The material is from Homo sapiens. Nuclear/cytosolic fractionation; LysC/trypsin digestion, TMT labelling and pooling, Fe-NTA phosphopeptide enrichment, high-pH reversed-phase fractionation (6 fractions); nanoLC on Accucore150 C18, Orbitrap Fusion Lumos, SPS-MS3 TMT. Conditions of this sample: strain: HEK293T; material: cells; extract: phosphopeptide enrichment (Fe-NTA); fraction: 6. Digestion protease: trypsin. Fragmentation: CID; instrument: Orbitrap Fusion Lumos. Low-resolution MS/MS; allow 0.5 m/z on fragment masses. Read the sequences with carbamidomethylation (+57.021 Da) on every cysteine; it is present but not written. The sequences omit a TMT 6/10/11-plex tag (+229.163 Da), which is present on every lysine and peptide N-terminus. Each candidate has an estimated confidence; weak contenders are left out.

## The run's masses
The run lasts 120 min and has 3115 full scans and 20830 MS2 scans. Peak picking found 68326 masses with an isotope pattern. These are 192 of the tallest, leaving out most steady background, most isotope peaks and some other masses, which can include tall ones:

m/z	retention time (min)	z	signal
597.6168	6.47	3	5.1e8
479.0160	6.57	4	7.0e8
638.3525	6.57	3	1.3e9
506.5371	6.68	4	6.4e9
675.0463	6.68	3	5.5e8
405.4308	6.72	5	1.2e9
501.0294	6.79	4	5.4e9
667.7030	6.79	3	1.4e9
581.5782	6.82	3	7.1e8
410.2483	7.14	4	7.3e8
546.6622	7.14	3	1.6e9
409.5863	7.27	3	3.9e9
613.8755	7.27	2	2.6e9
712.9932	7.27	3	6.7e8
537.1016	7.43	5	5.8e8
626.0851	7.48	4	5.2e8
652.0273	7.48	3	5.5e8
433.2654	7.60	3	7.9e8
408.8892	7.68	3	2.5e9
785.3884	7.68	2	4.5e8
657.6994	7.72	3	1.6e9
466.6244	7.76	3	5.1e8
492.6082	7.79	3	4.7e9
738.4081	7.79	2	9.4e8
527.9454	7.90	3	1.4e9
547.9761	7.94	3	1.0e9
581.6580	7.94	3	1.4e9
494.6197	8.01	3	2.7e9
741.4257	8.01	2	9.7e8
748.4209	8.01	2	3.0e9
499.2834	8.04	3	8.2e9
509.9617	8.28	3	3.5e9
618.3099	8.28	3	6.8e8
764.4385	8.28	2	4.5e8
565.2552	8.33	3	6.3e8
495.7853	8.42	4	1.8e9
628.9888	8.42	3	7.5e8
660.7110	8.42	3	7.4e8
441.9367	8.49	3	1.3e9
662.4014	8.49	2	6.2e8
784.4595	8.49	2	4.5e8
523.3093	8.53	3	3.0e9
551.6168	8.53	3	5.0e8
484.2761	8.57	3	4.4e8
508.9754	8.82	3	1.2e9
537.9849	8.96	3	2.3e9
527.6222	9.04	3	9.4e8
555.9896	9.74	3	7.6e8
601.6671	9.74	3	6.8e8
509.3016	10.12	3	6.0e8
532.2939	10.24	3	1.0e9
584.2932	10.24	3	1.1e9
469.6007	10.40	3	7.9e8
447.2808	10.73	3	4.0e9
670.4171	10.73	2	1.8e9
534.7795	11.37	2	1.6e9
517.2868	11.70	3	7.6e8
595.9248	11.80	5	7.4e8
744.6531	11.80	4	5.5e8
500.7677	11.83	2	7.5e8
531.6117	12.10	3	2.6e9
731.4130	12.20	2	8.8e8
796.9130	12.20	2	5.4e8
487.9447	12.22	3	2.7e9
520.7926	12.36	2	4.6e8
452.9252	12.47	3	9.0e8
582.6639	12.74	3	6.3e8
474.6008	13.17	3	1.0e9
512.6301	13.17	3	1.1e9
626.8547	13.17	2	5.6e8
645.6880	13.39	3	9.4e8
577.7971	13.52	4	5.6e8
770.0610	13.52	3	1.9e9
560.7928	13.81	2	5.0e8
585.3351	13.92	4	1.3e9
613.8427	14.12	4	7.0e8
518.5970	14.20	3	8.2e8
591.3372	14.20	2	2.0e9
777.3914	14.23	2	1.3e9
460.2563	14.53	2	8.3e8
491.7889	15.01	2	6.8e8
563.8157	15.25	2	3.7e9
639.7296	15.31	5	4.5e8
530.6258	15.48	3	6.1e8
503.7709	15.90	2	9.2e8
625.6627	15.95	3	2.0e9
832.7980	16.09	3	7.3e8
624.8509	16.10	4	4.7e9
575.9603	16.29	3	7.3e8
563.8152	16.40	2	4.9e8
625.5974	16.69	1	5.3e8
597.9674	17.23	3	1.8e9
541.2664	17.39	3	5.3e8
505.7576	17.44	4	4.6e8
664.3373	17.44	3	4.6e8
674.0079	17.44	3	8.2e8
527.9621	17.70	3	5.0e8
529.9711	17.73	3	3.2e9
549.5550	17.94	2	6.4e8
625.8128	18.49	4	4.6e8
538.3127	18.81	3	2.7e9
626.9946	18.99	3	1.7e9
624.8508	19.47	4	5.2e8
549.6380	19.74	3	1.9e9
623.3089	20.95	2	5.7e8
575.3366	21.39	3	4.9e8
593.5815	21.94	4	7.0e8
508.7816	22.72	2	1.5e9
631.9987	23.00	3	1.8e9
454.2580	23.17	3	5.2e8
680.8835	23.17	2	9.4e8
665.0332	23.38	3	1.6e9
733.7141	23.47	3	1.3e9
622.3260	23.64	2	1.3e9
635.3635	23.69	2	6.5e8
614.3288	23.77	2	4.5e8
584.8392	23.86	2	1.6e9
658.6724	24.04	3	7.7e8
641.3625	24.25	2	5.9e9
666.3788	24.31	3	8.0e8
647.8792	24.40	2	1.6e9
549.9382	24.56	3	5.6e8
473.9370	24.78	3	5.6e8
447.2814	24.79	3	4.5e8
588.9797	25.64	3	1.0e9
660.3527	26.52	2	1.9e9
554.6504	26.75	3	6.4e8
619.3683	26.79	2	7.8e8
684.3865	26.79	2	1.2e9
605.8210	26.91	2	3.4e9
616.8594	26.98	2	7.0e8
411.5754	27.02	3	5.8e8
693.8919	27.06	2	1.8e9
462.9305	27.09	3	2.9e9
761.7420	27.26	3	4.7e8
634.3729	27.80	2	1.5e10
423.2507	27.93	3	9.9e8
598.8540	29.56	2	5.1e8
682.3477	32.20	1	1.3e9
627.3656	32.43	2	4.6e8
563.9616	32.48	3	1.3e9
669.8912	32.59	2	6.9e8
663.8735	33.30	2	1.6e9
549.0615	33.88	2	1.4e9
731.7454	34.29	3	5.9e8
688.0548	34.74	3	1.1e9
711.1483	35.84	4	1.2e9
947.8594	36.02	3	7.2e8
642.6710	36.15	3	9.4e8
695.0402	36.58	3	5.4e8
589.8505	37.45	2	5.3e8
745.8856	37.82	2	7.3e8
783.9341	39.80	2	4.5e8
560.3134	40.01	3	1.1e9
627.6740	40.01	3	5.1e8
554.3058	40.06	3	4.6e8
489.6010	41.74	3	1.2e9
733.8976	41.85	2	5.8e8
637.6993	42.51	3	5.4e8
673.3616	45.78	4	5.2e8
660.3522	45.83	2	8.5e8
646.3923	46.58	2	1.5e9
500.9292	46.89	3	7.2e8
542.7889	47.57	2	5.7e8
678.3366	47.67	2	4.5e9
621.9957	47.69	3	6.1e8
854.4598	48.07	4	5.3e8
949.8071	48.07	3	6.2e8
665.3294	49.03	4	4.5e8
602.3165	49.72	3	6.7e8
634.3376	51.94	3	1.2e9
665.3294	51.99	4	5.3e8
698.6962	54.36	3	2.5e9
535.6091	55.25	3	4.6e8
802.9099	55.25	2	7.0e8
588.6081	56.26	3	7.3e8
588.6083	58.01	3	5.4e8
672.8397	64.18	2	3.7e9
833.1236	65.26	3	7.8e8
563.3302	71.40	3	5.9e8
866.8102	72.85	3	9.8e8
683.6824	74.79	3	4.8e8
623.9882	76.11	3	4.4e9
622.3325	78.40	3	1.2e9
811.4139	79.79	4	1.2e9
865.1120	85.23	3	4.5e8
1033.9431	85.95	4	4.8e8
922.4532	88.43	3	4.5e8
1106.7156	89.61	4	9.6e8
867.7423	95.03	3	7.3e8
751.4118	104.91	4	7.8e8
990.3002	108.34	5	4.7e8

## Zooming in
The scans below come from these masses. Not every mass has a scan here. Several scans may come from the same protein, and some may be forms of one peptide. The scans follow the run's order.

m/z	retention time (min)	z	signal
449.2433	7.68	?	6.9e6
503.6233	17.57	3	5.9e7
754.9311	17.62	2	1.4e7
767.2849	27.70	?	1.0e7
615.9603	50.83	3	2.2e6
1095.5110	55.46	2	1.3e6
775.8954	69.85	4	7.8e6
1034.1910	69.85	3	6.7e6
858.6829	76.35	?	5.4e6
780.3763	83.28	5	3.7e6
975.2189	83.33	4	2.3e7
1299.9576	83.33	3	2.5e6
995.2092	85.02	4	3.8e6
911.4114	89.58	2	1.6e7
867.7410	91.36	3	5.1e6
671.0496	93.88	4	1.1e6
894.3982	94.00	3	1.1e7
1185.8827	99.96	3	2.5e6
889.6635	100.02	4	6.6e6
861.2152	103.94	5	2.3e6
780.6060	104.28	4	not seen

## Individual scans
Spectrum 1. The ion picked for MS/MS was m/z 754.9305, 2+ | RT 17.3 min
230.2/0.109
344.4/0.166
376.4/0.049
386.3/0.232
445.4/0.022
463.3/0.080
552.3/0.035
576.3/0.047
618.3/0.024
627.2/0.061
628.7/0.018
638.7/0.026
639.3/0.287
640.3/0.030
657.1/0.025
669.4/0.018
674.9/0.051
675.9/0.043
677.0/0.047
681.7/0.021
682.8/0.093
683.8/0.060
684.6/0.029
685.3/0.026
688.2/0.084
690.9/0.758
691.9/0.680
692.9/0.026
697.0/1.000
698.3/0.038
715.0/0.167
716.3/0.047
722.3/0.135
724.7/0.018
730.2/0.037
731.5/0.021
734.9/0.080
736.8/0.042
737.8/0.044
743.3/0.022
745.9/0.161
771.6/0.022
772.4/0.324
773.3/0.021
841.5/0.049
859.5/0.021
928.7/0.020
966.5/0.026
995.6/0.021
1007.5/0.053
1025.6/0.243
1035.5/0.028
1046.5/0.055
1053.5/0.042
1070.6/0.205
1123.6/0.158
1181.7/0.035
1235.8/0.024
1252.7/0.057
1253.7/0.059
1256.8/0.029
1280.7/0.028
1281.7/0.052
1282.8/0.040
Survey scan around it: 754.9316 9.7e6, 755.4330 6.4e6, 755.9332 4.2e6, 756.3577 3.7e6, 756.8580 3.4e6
Fragment matches: 772.4: y5+ | 639.3: b4-H3PO4+ | 1025.6: y8-H3PO4+ | 386.3: b1+ | 745.9: prec-H2O++ | 1123.6: y8+ | 463.3: y2+ | 1046.5: b7+ | 841.5: y6-H2O+ | 376.4: y1+ | 576.3: y3+ | 552.3: b3-H3PO4+ | 640.3: b4-H3PO4+ isotope | 1035.5: b8-H3PO4+ | 859.5: y6+ | 773.3: y5+ isotope | 928.7: y7-H3PO4+
Candidate: RPS(ph)SPVISK [toss-up] / RPSS(ph)PVISK [toss-up]
The peaks do not settle the modification site.

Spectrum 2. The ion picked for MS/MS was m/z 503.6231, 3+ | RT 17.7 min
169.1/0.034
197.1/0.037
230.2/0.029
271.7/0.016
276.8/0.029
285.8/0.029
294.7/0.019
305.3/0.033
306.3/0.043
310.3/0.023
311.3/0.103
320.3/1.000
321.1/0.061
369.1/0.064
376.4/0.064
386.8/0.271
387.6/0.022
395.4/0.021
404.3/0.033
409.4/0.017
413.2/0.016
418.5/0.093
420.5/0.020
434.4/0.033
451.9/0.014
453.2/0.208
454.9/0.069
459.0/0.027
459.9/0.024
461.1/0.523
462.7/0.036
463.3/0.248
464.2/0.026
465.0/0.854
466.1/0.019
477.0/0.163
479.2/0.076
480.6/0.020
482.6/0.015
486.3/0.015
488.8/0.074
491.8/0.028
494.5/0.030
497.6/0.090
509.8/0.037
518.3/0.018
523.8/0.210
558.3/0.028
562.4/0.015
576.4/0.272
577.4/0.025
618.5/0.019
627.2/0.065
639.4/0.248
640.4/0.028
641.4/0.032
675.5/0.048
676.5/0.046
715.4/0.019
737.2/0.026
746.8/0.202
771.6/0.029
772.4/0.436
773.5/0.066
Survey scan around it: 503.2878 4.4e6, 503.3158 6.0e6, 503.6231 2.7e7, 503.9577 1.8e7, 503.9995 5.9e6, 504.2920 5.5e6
Fragment matches: 320.3: b4-H3PO4++ | 465.0: y7-H3PO4++ | 772.4: y5+ | 576.4: y3+ | 386.8: y5++ | 639.4: b4-H3PO4+ | 463.3: y2+ | 523.8: b7++ | 418.5: b6-H3PO4++ | 497.6: prec-H2O+++ | 773.5: y5+ isotope | 376.4: y1+ | 675.5: y4+ | 640.4: b4-H3PO4+ isotope | 737.2: b4+ | 464.2: y2+ isotope | 577.4: y3+ isotope
Candidate: RPSS(ph)PVISK [likely] / RPS(ph)SPVISK [long shot]
The peaks do not settle the modification site.

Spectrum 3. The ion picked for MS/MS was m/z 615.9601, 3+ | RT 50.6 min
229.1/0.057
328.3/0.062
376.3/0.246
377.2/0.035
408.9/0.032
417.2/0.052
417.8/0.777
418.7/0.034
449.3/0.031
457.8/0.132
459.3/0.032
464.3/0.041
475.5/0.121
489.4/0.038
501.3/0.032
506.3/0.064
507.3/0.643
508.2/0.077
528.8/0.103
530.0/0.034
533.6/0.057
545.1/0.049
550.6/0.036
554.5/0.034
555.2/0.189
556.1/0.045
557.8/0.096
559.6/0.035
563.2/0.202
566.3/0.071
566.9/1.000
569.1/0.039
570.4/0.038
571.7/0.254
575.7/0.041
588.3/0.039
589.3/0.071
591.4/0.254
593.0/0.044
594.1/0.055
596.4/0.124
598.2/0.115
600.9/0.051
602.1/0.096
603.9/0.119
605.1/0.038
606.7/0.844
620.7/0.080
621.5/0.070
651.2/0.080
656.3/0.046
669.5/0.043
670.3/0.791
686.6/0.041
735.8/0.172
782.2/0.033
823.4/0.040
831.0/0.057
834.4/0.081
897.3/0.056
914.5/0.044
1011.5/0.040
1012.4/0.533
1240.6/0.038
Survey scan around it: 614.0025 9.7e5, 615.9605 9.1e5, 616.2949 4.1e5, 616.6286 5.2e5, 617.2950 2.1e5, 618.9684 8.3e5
Fragment matches: 606.7: y3+ | 670.3: b10++ | 417.8: y5++ | 507.3: y2+ | 1012.4: b7+ | 571.7: b9-H3PO4++ | 376.3: y1+ | 555.2: b8++ | 735.8: b11++ | 457.8: b7-H3PO4++ | 475.5: y6++ | 834.4: y5+ | 651.2: b4-H2O+ | 506.3: b8-H3PO4++ | 897.3: b6+ | 914.5: b7-H3PO4+ | 1011.5: b8-H3PO4+ | 489.4: y2-H2O+ | 1240.6: b9+ | 377.2: y1+ isotope | 449.3: b6++
Candidate: S(ph)QGSPMDPMVMK [likely] / SQGS(ph)PMDPMVMK [long shot]
The peaks do not settle the modification site.

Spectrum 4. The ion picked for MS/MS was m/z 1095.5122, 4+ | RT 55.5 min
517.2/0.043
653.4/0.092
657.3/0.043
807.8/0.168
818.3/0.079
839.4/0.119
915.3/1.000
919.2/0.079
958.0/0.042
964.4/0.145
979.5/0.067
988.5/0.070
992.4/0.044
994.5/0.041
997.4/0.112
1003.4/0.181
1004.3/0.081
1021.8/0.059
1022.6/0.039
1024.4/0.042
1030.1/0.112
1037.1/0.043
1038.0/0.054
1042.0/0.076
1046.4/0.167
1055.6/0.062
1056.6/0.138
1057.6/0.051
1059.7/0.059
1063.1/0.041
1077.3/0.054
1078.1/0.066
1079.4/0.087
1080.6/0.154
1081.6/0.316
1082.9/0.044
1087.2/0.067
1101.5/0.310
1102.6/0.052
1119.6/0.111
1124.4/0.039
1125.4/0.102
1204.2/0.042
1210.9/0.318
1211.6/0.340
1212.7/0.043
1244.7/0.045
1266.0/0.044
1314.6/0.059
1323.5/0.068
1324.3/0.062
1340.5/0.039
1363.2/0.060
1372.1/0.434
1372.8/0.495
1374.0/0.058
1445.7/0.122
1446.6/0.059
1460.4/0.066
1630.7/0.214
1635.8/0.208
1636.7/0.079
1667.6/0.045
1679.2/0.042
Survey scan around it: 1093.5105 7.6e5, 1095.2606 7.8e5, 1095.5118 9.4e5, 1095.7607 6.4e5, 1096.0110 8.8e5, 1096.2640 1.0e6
Fragment matches: 915.3: y26+++ | 1372.1: y26++ | 1211.6: y23++ | 1101.5: b9-H2O+ | 1630.7: y31++ | 1635.8: b14+ | 807.8: y23+++ | 964.4: y27+++ | 1445.7: y27++ | 1030.1: y29-H2O+++ | 1119.6: b9+ | 1125.4: y32+++ | 653.4: b5-H3PO4+ | 1636.7: b14+ isotope | 1042.0: y19++ | 988.5: b8-H2O+ | 1102.6: b9-H2O+ isotope | 1340.5: y12+
Candidate: SGPIS(ph)PASIPGSQM(ox)PPQPPGSQSESSSHPALSQSPMPQER isolated at M+1 [likely]

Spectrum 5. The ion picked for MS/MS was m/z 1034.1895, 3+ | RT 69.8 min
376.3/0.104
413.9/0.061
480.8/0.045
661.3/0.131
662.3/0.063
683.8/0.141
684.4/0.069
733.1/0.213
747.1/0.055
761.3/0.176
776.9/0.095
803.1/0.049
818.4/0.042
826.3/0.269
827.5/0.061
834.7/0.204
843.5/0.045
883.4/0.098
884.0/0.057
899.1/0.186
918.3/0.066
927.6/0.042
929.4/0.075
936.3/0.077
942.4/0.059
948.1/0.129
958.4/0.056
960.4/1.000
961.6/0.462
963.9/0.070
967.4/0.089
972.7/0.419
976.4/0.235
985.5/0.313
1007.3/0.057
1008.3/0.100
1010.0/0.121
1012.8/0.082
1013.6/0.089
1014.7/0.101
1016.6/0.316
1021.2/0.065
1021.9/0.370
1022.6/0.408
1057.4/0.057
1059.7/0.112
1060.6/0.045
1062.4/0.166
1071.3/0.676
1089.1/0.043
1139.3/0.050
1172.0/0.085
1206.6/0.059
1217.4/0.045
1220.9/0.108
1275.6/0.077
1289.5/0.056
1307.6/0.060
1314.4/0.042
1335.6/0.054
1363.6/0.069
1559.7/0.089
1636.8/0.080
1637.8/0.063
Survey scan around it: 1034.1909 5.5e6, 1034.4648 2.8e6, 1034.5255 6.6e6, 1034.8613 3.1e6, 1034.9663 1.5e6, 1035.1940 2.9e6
Fragment matches: 960.4: y7+ | 1071.3: b15++ | 961.6: y7+ isotope | 972.7: b14-H3PO4++ | 1021.9: b14++ | 826.3: b11++ | 733.1: b9++ | 834.7: b12-H3PO4++ | 899.1: b13-H3PO4++ | 761.3: b10++ | 1062.4: b15-H2O++ | 683.8: b9-H3PO4++ | 661.3: y4+ | 948.1: b13++ | 1059.7: y8+ | 1220.9: b18++ | 376.3: y1+ | 883.4: b12++ | 776.9: b11-H3PO4++ | 1172.0: b18-H3PO4++ | 1012.8: b14-H2O++ | 1636.8: y13+ | 662.3: y4+ isotope | 1637.8: y13+ isotope | 413.9: b4-H3PO4++ | 1206.6: y9+ | 1335.6: y10+ | 1060.6: y8+ isotope | 480.8: y7++ | 1089.1: y18++ | 1314.4: b21-H3PO4++
Candidate: VKAS(ph)PITNDGEDEFVPSDGLDK [likely] / VKASPIT(ph)NDGEDEFVPSDGLDK [long shot]
The peaks do not settle the modification site.

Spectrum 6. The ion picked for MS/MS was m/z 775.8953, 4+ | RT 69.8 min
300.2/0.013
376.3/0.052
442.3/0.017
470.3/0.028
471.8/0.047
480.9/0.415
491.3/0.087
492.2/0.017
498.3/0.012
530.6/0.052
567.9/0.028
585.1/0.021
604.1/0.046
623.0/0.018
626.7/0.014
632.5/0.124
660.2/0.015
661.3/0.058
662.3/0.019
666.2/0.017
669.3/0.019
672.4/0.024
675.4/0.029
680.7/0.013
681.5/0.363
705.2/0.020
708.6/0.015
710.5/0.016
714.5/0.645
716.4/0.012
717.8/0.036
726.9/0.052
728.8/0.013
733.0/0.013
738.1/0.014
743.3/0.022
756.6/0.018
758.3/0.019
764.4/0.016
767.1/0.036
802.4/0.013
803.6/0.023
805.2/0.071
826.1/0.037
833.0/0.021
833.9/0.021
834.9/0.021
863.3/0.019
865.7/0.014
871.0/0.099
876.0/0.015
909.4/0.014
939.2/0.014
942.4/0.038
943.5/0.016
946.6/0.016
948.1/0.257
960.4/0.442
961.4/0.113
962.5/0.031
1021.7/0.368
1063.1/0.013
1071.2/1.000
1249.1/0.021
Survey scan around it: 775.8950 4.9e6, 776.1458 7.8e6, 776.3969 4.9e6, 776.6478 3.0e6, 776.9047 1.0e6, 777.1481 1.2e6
Fragment matches: 1071.2: b15++ | 960.4: y7+ | 480.9: y7++ | 1021.7: b14++ or b5+ | 948.1: b13++ | 961.4: y7+ isotope | 491.3: y2+ | 661.3: y4+ | 376.3: y1+ | 530.6: y8++ | 942.4: y7-H2O+ | 826.1: b11++ | 675.4: b8++ | 567.9: b6++ | 1249.1: b19++ | 662.3: y4+ isotope | 492.2: y2+ isotope | 943.5: y7-H2O+ isotope
Candidate: VKAS(ph)PITNDGEDEFVPSDGLDK [likely] / VKASPIT(ph)NDGEDEFVPSDGLDK [long shot]
The peaks do not settle the modification site.

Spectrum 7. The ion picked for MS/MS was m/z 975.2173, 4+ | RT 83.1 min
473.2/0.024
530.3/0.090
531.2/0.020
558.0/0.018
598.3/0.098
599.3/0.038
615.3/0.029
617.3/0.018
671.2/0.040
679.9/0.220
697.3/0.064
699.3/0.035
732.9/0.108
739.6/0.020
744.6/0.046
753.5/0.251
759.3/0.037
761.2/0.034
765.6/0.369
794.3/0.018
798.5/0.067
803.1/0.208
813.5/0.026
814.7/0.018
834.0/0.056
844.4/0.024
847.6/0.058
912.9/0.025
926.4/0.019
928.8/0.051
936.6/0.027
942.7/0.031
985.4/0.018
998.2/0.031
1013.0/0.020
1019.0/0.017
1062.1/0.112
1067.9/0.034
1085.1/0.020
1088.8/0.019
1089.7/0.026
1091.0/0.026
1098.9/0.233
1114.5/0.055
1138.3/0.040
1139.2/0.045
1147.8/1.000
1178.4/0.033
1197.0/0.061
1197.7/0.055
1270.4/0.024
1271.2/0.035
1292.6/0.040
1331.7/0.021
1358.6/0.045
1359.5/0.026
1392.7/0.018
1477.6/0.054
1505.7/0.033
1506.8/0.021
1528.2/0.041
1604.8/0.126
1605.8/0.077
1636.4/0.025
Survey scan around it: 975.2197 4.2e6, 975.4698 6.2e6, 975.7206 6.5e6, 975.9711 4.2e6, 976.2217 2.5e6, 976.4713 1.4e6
Fragment matches: 1147.8: y16++ | 765.6: y16+++ | 753.5: b12++ | 1098.9: y15++ or y16-H3PO4++ | 679.9: b11++ | 803.1: b13++ | 1604.8: b13+ | 732.9: y16-H3PO4+++ or y15+++ | 598.3: b4+ | 530.3: y3+ | 1605.8: b13+ isotope | 697.3: y4+ | 1197.0: y17++ | 1114.5: b9+ | 1358.6: b11+ | 699.3: b5+ | 1505.7: b12+ | 1359.5: b11+ isotope | 813.5: b6+ | 912.9: y11++ | 844.4: y5+ | 473.2: y6++ | 1506.8: b12+ isotope | 531.2: y3+ isotope
Candidate: ASPITNDGEDEFVPSDGLDKDEYTFS(ph)PGK [near certain]

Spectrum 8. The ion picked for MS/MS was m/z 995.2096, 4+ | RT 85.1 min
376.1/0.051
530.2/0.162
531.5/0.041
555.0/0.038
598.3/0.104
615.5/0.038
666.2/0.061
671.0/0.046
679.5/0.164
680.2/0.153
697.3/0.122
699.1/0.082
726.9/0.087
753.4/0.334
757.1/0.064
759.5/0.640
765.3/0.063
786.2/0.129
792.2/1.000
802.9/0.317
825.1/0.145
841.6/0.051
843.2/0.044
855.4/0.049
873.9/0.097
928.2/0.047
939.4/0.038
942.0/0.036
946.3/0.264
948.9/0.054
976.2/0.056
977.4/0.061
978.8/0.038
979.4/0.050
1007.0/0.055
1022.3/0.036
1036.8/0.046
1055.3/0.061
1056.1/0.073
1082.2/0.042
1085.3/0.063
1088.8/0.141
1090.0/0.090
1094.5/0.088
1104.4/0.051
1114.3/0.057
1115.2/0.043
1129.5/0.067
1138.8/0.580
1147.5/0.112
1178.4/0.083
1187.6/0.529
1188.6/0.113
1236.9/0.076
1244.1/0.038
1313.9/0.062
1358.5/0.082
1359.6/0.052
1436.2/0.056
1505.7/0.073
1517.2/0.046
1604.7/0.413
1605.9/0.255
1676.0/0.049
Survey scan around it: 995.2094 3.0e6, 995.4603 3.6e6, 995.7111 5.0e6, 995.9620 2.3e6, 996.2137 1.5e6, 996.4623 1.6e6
Against scan 7, the neutral mass is about 79.97 Da heavier. The peaks in common include scan 7's b4+, b11+, b12+, b12++, b13+, b13++, y3+ and y4+. Moved by the same mass, divided by the ion's charge: scan 7's y16++ to 1187.6, y16+++ to 792.2.
Fragment matches: 792.2: y16+++ | 759.5: y15+++ or y16-H3PO4+++ | 1138.8: y15++ or y16-H3PO4++ | 1187.6: y16++ | 1604.7: b13+ | 753.4: b12++ | 802.9: b13++ | 1605.9: b13+ isotope | 530.2: y3+ | 680.2: y4-NH3+ | 825.1: y17+++ | 697.3: y4+ | 598.3: b4+ | 1178.4: y16-H2O++ | 1358.5: b11+ | 1505.7: b12+ | 1007.0: y14-H3PO4++ | 948.9: y13-H3PO4++ | 1359.6: b11+ isotope | 376.1: y1+ | 1676.0: b26-H3PO4++ | 855.4: y10++
Candidate: ASPITNDGEDEFVPS(ph)DGLDKDEYTFS(ph)PGK [very likely]

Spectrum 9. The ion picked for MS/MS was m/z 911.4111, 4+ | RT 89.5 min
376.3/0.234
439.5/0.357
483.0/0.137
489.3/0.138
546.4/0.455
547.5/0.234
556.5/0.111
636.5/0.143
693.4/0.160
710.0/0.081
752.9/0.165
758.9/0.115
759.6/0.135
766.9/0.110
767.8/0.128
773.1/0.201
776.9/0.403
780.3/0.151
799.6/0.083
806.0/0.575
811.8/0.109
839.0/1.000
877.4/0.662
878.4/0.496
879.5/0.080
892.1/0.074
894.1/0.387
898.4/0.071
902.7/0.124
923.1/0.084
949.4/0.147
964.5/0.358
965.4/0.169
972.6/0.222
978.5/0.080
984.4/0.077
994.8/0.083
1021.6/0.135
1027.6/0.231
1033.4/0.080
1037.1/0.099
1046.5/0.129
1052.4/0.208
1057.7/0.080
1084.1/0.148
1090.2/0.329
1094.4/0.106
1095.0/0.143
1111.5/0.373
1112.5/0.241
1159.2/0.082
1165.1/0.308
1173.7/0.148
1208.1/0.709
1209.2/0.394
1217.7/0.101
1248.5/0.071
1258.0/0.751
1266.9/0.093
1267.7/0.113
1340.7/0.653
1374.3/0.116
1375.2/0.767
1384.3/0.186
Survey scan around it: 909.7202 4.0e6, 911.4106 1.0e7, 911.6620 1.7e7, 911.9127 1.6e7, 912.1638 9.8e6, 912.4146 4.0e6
Fragment matches: 877.4: y6+ | 546.4: y3+ | 1111.5: y8+ | 964.5: y7+ | 1112.5: y8+ isotope | 376.3: y1+ | 965.4: y7+ isotope | 693.4: y4+ | 780.3: y5+ | 636.5: b7++ | 489.3: y2+ | 1046.5: y17-H2O++ | 1094.4: b14++ | 1217.7: b18-H3PO4++ | 1037.1: b13++ | 1266.9: b18++ | 710.0: b8++
Candidate: S(ph)EDDSAKFDS(ph)NEEDSASVFSPSFGLK [long shot] / SEDDS(ph)AKFDS(ph)NEEDSASVFSPSFGLK [long shot] / S(ph)EDDSAKFDSNEEDSAS(ph)VFSPSFGLK [long shot] / S(ph)EDDSAKFDSNEEDS(ph)ASVFSPSFGLK [long shot]
The peaks do not settle the modification site.

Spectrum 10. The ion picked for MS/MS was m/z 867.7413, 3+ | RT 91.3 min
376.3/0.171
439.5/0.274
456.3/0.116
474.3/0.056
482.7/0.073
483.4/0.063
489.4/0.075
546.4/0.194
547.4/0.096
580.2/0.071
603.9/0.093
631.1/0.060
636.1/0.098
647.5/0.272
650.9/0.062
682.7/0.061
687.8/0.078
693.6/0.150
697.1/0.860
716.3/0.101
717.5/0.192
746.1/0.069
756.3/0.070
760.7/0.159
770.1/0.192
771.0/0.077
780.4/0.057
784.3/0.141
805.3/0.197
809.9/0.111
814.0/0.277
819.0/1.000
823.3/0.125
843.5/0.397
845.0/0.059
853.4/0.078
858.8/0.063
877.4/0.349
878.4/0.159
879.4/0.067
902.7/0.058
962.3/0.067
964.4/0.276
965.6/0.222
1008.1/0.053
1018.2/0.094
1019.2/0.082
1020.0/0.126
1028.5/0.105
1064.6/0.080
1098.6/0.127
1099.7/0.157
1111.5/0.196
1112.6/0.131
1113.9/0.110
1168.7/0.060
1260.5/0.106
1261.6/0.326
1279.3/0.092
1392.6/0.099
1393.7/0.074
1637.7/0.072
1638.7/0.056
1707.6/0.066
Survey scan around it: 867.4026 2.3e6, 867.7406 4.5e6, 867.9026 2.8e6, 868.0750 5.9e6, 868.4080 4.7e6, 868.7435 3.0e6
Fragment matches: 819.0: b12++ | 697.1: b11-H3PO4++ | 877.4: y6+ | 814.0: b13-H3PO4++ | 964.4: y7+ | 439.5: y6++ | 647.5: b10-H3PO4++ | 1111.5: y8+ | 546.4: y3+ | 770.1: b12-H3PO4++ | 376.3: y1+ | 878.4: y6+ isotope | 693.6: y4+ | 1112.6: y8+ isotope | 1113.9: b18++ | 1028.5: b16++ | 1392.6: b11-H3PO4+ | 603.9: b9-H3PO4++ | 489.4: y2+ | 1393.7: b11-H3PO4+ isotope | 482.7: y7++ | 1637.7: b12+ | 756.3: b4-NH3+ | 746.1: b11++ | 1707.6: b13-NH3+ | 631.1: a3+ | 780.4: y5+ | 474.3: b2-H2O+ | 1638.7: b12+ isotope | 1008.1: b17-H3PO4++
Candidate: FDS(ph)NEEDSASVFSPSFGLK [toss-up] / FDSNEEDS(ph)ASVFSPSFGLK [long shot] / FDSNEEDSAS(ph)VFSPSFGLK [long shot]
The peaks do not settle the modification site.

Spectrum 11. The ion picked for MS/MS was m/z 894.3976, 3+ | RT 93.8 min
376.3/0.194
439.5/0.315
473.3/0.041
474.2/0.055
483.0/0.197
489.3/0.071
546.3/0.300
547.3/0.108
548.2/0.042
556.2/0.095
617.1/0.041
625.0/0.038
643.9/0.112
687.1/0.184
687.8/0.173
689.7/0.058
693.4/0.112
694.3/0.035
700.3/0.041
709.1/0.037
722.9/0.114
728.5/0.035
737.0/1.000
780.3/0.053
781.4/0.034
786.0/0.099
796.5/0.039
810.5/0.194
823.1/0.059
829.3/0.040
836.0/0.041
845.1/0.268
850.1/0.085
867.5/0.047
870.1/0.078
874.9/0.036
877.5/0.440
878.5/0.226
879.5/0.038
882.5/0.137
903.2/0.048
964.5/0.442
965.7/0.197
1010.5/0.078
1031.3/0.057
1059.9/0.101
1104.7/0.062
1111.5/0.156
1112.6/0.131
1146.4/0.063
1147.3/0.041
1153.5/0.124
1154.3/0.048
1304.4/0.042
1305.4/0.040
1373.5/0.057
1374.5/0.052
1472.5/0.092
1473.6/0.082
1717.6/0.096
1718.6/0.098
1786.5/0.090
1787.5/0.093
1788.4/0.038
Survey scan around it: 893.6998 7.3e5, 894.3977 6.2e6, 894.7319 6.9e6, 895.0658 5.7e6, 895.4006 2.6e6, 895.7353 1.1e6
Fragment matches: 737.0: b11-H3PO4++ | 964.5: y7+ | 877.5: y6+ | 439.5: y6++ | 546.3: y3+ | 878.5: y6+ isotope | 483.0: y7++ | 965.7: y7+ isotope | 810.5: b12-H3PO4++ | 376.3: y1+ | 687.1: b10-H3PO4++ | 1111.5: y8+ | 1112.6: y8+ isotope | 643.9: b9-H2O++ | 693.4: y4+ | 547.3: y3+ isotope | 786.0: b11++ | 1718.6: b12+ isotope | 1717.6: b12+ | 556.2: y8++ | 1787.5: b13-H2O+ isotope | 1472.5: b11-H3PO4+ | 1786.5: b13-H2O+ | 1473.6: b11-H3PO4+ isotope | 489.3: y2+ | 1146.4: b7+ | 1104.7: b18-H3PO4++ | 1373.5: b10-H3PO4+ | 1031.3: b6+ | 474.2: b2-H2O+ | 780.3: y5+ | 1374.5: b10-H3PO4+ isotope | 1304.4: b9+ | 1147.3: b7+ isotope | 1305.4: b9+ isotope | 694.3: y4+ isotope | 781.4: y5+ isotope
Candidate: FDS(ph)NEEDSAS(ph)VFSPSFGLK [toss-up] / FDS(ph)NEEDS(ph)ASVFSPSFGLK [toss-up]
The peaks do not settle the modification site.

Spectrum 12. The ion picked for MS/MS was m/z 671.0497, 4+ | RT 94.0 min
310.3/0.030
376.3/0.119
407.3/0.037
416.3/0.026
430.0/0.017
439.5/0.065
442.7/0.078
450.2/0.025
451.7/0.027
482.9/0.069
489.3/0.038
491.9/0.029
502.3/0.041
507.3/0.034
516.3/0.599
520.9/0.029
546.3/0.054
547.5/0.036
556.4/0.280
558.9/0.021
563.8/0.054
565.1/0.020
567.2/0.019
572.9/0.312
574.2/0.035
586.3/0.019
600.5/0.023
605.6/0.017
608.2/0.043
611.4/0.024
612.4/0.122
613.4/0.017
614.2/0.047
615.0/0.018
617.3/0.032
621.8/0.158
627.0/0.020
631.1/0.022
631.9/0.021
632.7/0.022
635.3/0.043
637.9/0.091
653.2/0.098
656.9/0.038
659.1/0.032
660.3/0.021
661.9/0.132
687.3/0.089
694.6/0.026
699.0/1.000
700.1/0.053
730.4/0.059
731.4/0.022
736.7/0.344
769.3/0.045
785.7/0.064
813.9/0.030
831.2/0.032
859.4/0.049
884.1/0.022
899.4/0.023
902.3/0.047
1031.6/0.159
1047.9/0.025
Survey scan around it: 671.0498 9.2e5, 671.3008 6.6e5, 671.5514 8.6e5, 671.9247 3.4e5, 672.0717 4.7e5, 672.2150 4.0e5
Fragment matches: 516.3: b6++ | 736.7: b10++ or b11-H3PO4++ | 556.4: y8++ | 1031.6: b6+ | 376.3: y1+ | 687.3: b10-H3PO4++ | 546.3: y3+ | 489.3: y2+ | 659.1: b3+
Candidate: FDS(ph)NEEDS(ph)ASVFSPSFGLK [likely] / FDS(ph)NEEDSAS(ph)VFSPSFGLK [long shot]
The peaks do not settle the modification site.

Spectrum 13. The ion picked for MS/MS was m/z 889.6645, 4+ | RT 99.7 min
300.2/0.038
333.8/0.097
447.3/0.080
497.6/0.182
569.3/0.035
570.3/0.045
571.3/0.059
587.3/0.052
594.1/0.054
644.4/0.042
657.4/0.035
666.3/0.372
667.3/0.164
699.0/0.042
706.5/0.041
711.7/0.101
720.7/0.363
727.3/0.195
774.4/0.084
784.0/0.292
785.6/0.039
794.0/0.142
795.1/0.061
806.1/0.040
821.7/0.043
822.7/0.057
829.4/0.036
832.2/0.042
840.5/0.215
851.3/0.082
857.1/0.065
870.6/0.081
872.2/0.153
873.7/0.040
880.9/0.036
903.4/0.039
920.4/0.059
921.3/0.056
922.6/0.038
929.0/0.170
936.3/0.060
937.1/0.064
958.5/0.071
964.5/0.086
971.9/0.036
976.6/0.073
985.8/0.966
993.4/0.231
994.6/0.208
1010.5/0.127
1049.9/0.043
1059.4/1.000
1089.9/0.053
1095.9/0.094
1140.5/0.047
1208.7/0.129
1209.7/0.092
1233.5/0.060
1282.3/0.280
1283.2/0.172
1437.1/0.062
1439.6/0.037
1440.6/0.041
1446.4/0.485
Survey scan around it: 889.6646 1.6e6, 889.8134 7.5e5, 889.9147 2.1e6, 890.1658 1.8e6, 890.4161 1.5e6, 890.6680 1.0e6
Fragment matches: 1059.4: b13++ | 985.8: b12++ | 666.3: y6+ | 720.7: y13++ | 1282.3: b17++ | 993.4: y9+ | 497.6: y9++ | 929.0: b11++ | 667.3: y6+ isotope | 794.0: y14++ | 1208.7: b16++ | 711.7: y13-H2O++ or y13-NH3++ | 333.8: y6++ | 1233.5: b17-H3PO4++ | 936.3: b12-H3PO4++ | 587.3: b1+ | 1140.5: y10+ | 1440.6: y13+ isotope | 1439.6: y13+ | 569.3: y5+
Candidate: KTS(ph)FDQDS(ph)DVDIFPSDFPTEPPSLPR [toss-up] / KT(ph)S(ph)FDQDSDVDIFPSDFPTEPPSLPR [long shot] / KT(ph)SFDQDS(ph)DVDIFPSDFPTEPPSLPR [long shot]
The peaks do not settle the modification site.

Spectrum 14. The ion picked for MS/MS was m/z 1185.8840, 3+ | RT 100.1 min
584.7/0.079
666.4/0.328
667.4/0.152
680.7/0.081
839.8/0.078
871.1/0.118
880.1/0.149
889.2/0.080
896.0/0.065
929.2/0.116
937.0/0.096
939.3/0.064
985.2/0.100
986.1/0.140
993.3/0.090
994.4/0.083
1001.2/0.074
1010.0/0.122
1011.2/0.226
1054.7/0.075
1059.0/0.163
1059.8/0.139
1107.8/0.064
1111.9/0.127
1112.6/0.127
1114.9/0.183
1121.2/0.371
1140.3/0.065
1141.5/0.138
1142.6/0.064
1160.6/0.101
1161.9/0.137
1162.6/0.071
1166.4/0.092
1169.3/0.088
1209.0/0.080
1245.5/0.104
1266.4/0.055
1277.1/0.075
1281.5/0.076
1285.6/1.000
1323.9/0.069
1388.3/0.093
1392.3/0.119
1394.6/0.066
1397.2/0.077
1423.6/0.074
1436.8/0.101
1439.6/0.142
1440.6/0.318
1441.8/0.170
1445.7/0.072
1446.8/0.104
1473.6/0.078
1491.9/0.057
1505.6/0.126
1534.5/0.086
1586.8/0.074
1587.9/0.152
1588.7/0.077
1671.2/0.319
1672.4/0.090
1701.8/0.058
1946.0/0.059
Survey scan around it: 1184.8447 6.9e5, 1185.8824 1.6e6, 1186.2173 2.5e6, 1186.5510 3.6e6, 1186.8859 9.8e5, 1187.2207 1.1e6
Fragment matches: 666.4: y6+ | 1059.0: b13++ | 667.4: y6+ isotope | 880.1: b11-H3PO4++ | 1439.6: y13+ | 1010.0: b13-H3PO4++ | 929.2: b11++ | 1245.5: b6+ | 993.3: y9+ | 680.7: b7++ | 1209.0: b16++ | 1281.5: b18-H3PO4++ | 1586.8: y14+ | 1107.8: b14++
Candidate: KTS(ph)FDQDS(ph)DVDIFPSDFPTEPPSLPR [toss-up] / KT(ph)SFDQDS(ph)DVDIFPSDFPTEPPSLPR [long shot] / KT(ph)S(ph)FDQDSDVDIFPSDFPTEPPSLPR [long shot]
The peaks do not settle the modification site.

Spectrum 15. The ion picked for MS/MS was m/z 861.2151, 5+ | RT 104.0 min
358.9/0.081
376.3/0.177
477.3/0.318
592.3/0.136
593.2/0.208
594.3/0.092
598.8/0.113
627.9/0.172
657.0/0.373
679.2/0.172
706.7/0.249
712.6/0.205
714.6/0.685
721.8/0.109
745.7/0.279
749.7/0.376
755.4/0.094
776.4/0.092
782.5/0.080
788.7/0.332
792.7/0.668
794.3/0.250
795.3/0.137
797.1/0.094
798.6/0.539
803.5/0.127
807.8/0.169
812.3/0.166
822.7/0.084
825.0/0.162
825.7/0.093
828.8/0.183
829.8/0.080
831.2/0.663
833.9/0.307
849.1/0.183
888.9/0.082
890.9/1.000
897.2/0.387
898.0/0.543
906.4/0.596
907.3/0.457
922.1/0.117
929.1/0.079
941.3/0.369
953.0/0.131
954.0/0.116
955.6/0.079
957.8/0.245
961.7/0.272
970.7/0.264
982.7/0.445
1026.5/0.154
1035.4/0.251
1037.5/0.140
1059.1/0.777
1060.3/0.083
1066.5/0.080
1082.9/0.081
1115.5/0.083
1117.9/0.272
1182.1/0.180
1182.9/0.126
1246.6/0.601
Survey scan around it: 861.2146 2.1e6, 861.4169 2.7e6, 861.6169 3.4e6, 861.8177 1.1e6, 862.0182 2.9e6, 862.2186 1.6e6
Fragment matches: 890.9: b12++ | 714.6: b8++ | 1246.6: b18++ | 906.4: y14++ | 798.6: b10++ | 657.0: b7++ | 941.3: y6+ | 477.3: y2+ | 833.9: b11++ | 1117.9: b16++ | 794.3: y5+ | 1182.1: b17++ | 376.3: y1+ | 679.2: y4+ | 795.3: y5+ isotope | 592.3: y3+ | 776.4: y5-H2O+ | 358.9: b2++ or b1+
Candidate: EKPEEIQDPAALTS(ph)DAEQPSGFTFSFFDSDTK [toss-up] / EKPEEIQDPAALT(ph)SDAEQPSGFTFSFFDSDTK [long shot] / EKPEEIQDPAALTSDAEQPS(ph)GFTFSFFDSDTK [long shot] / EKPEEIQDPAALTSDAEQPSGFTFS(ph)FFDSDTK [long shot]
The peaks do not settle the modification site.

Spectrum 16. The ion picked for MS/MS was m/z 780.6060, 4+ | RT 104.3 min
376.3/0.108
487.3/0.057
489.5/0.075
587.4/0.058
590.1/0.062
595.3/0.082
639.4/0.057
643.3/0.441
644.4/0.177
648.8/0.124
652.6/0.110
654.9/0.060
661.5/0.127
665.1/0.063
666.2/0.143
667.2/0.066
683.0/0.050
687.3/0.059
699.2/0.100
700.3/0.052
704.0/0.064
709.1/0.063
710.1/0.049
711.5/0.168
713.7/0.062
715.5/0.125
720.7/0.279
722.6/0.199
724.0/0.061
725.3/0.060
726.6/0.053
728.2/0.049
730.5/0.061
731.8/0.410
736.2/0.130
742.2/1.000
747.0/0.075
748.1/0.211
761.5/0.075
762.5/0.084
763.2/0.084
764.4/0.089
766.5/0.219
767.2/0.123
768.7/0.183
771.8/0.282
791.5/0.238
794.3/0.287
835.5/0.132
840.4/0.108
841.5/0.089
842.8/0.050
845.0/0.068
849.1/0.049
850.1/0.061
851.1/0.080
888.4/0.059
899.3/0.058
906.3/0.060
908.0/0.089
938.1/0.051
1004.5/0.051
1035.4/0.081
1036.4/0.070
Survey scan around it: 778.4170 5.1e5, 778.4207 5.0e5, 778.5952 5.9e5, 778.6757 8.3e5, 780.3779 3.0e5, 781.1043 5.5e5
Fragment matches: 742.2: b4-H2O+ | 794.3: y14++ | 720.7: y13++ | 791.5: b12-H3PO4++ | 711.5: y13-H2O++ | 666.2: y6+ | 908.0: y16++ | 667.2: y6+ isotope | 888.4: b5+
Candidate: TS(ph)FDQDSDVDIFPSDFPTEPPSLPR isolated at M+1 [long shot] / TSFDQDS(ph)DVDIFPSDFPTEPPSLPR isolated at M+1 [long shot]
The peaks do not settle the modification site.

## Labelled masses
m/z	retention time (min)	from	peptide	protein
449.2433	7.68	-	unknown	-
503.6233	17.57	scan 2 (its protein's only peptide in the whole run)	RPSS(ph)PVISK (site uncertain)	MAP7D2 (rests on one peptide)
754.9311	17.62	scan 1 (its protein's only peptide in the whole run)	RPS(ph)SPVISK (site uncertain)	MAP7D2 (rests on one peptide)
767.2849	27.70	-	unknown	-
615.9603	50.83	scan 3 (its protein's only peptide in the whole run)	S(ph)QGSPMDPMVMK (site uncertain)	ARID1B (rests on one peptide)
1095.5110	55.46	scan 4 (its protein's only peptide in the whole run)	SGPIS(ph)PASIPGSQM(ox)PPQPPGSQSESSSHPALSQSPMPQER isolated at M+1 (uncertain)	ARID1B, if the peptide is right (rests on one peptide)
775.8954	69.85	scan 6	VKAS(ph)PITNDGEDEFVPSDGLDK (site uncertain)	TOP2B
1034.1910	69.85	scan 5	VKAS(ph)PITNDGEDEFVPSDGLDK (site uncertain)	TOP2B
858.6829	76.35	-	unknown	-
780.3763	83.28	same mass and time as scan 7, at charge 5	ASPITNDGEDEFVPSDGLDKDEYTFS(ph)PGK	TOP2B
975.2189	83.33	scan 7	ASPITNDGEDEFVPSDGLDKDEYTFS(ph)PGK	TOP2B
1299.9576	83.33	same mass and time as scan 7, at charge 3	ASPITNDGEDEFVPSDGLDKDEYTFS(ph)PGK	TOP2B
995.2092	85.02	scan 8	ASPITNDGEDEFVPS(ph)DGLDKDEYTFS(ph)PGK	TOP2B
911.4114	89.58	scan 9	S(ph)EDDSAKFDS(ph)NEEDSASVFSPSFGLK (only a guess)	TOP2B, if the peptide is right
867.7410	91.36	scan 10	FDS(ph)NEEDSASVFSPSFGLK (site uncertain)	TOP2B
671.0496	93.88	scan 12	FDS(ph)NEEDS(ph)ASVFSPSFGLK (site uncertain)	TOP2B
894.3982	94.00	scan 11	FDS(ph)NEEDSAS(ph)VFSPSFGLK (site uncertain)	TOP2B
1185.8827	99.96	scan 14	KTS(ph)FDQDS(ph)DVDIFPSDFPTEPPSLPR (site uncertain)	TOP2B
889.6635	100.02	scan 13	KTS(ph)FDQDS(ph)DVDIFPSDFPTEPPSLPR (site uncertain)	TOP2B
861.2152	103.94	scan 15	EKPEEIQDPAALTS(ph)DAEQPSGFTFSFFDSDTK (site uncertain)	NOL8
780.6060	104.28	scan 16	TS(ph)FDQDSDVDIFPSDFPTEPPSLPR isolated at M+1 (only a guess)	TOP2B, if the peptide is right

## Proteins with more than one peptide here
- Scans 5, 6, 7, 8, 10, 11, 12, 13 and 14: 4 peptides of DNA topoisomerase 2-beta (TOP2B, Q02880). These scans cover residues 1397-1427, 1464-1482 and 1574-1599 of its 1626 residues. Scans 9 and 16 may belong here too.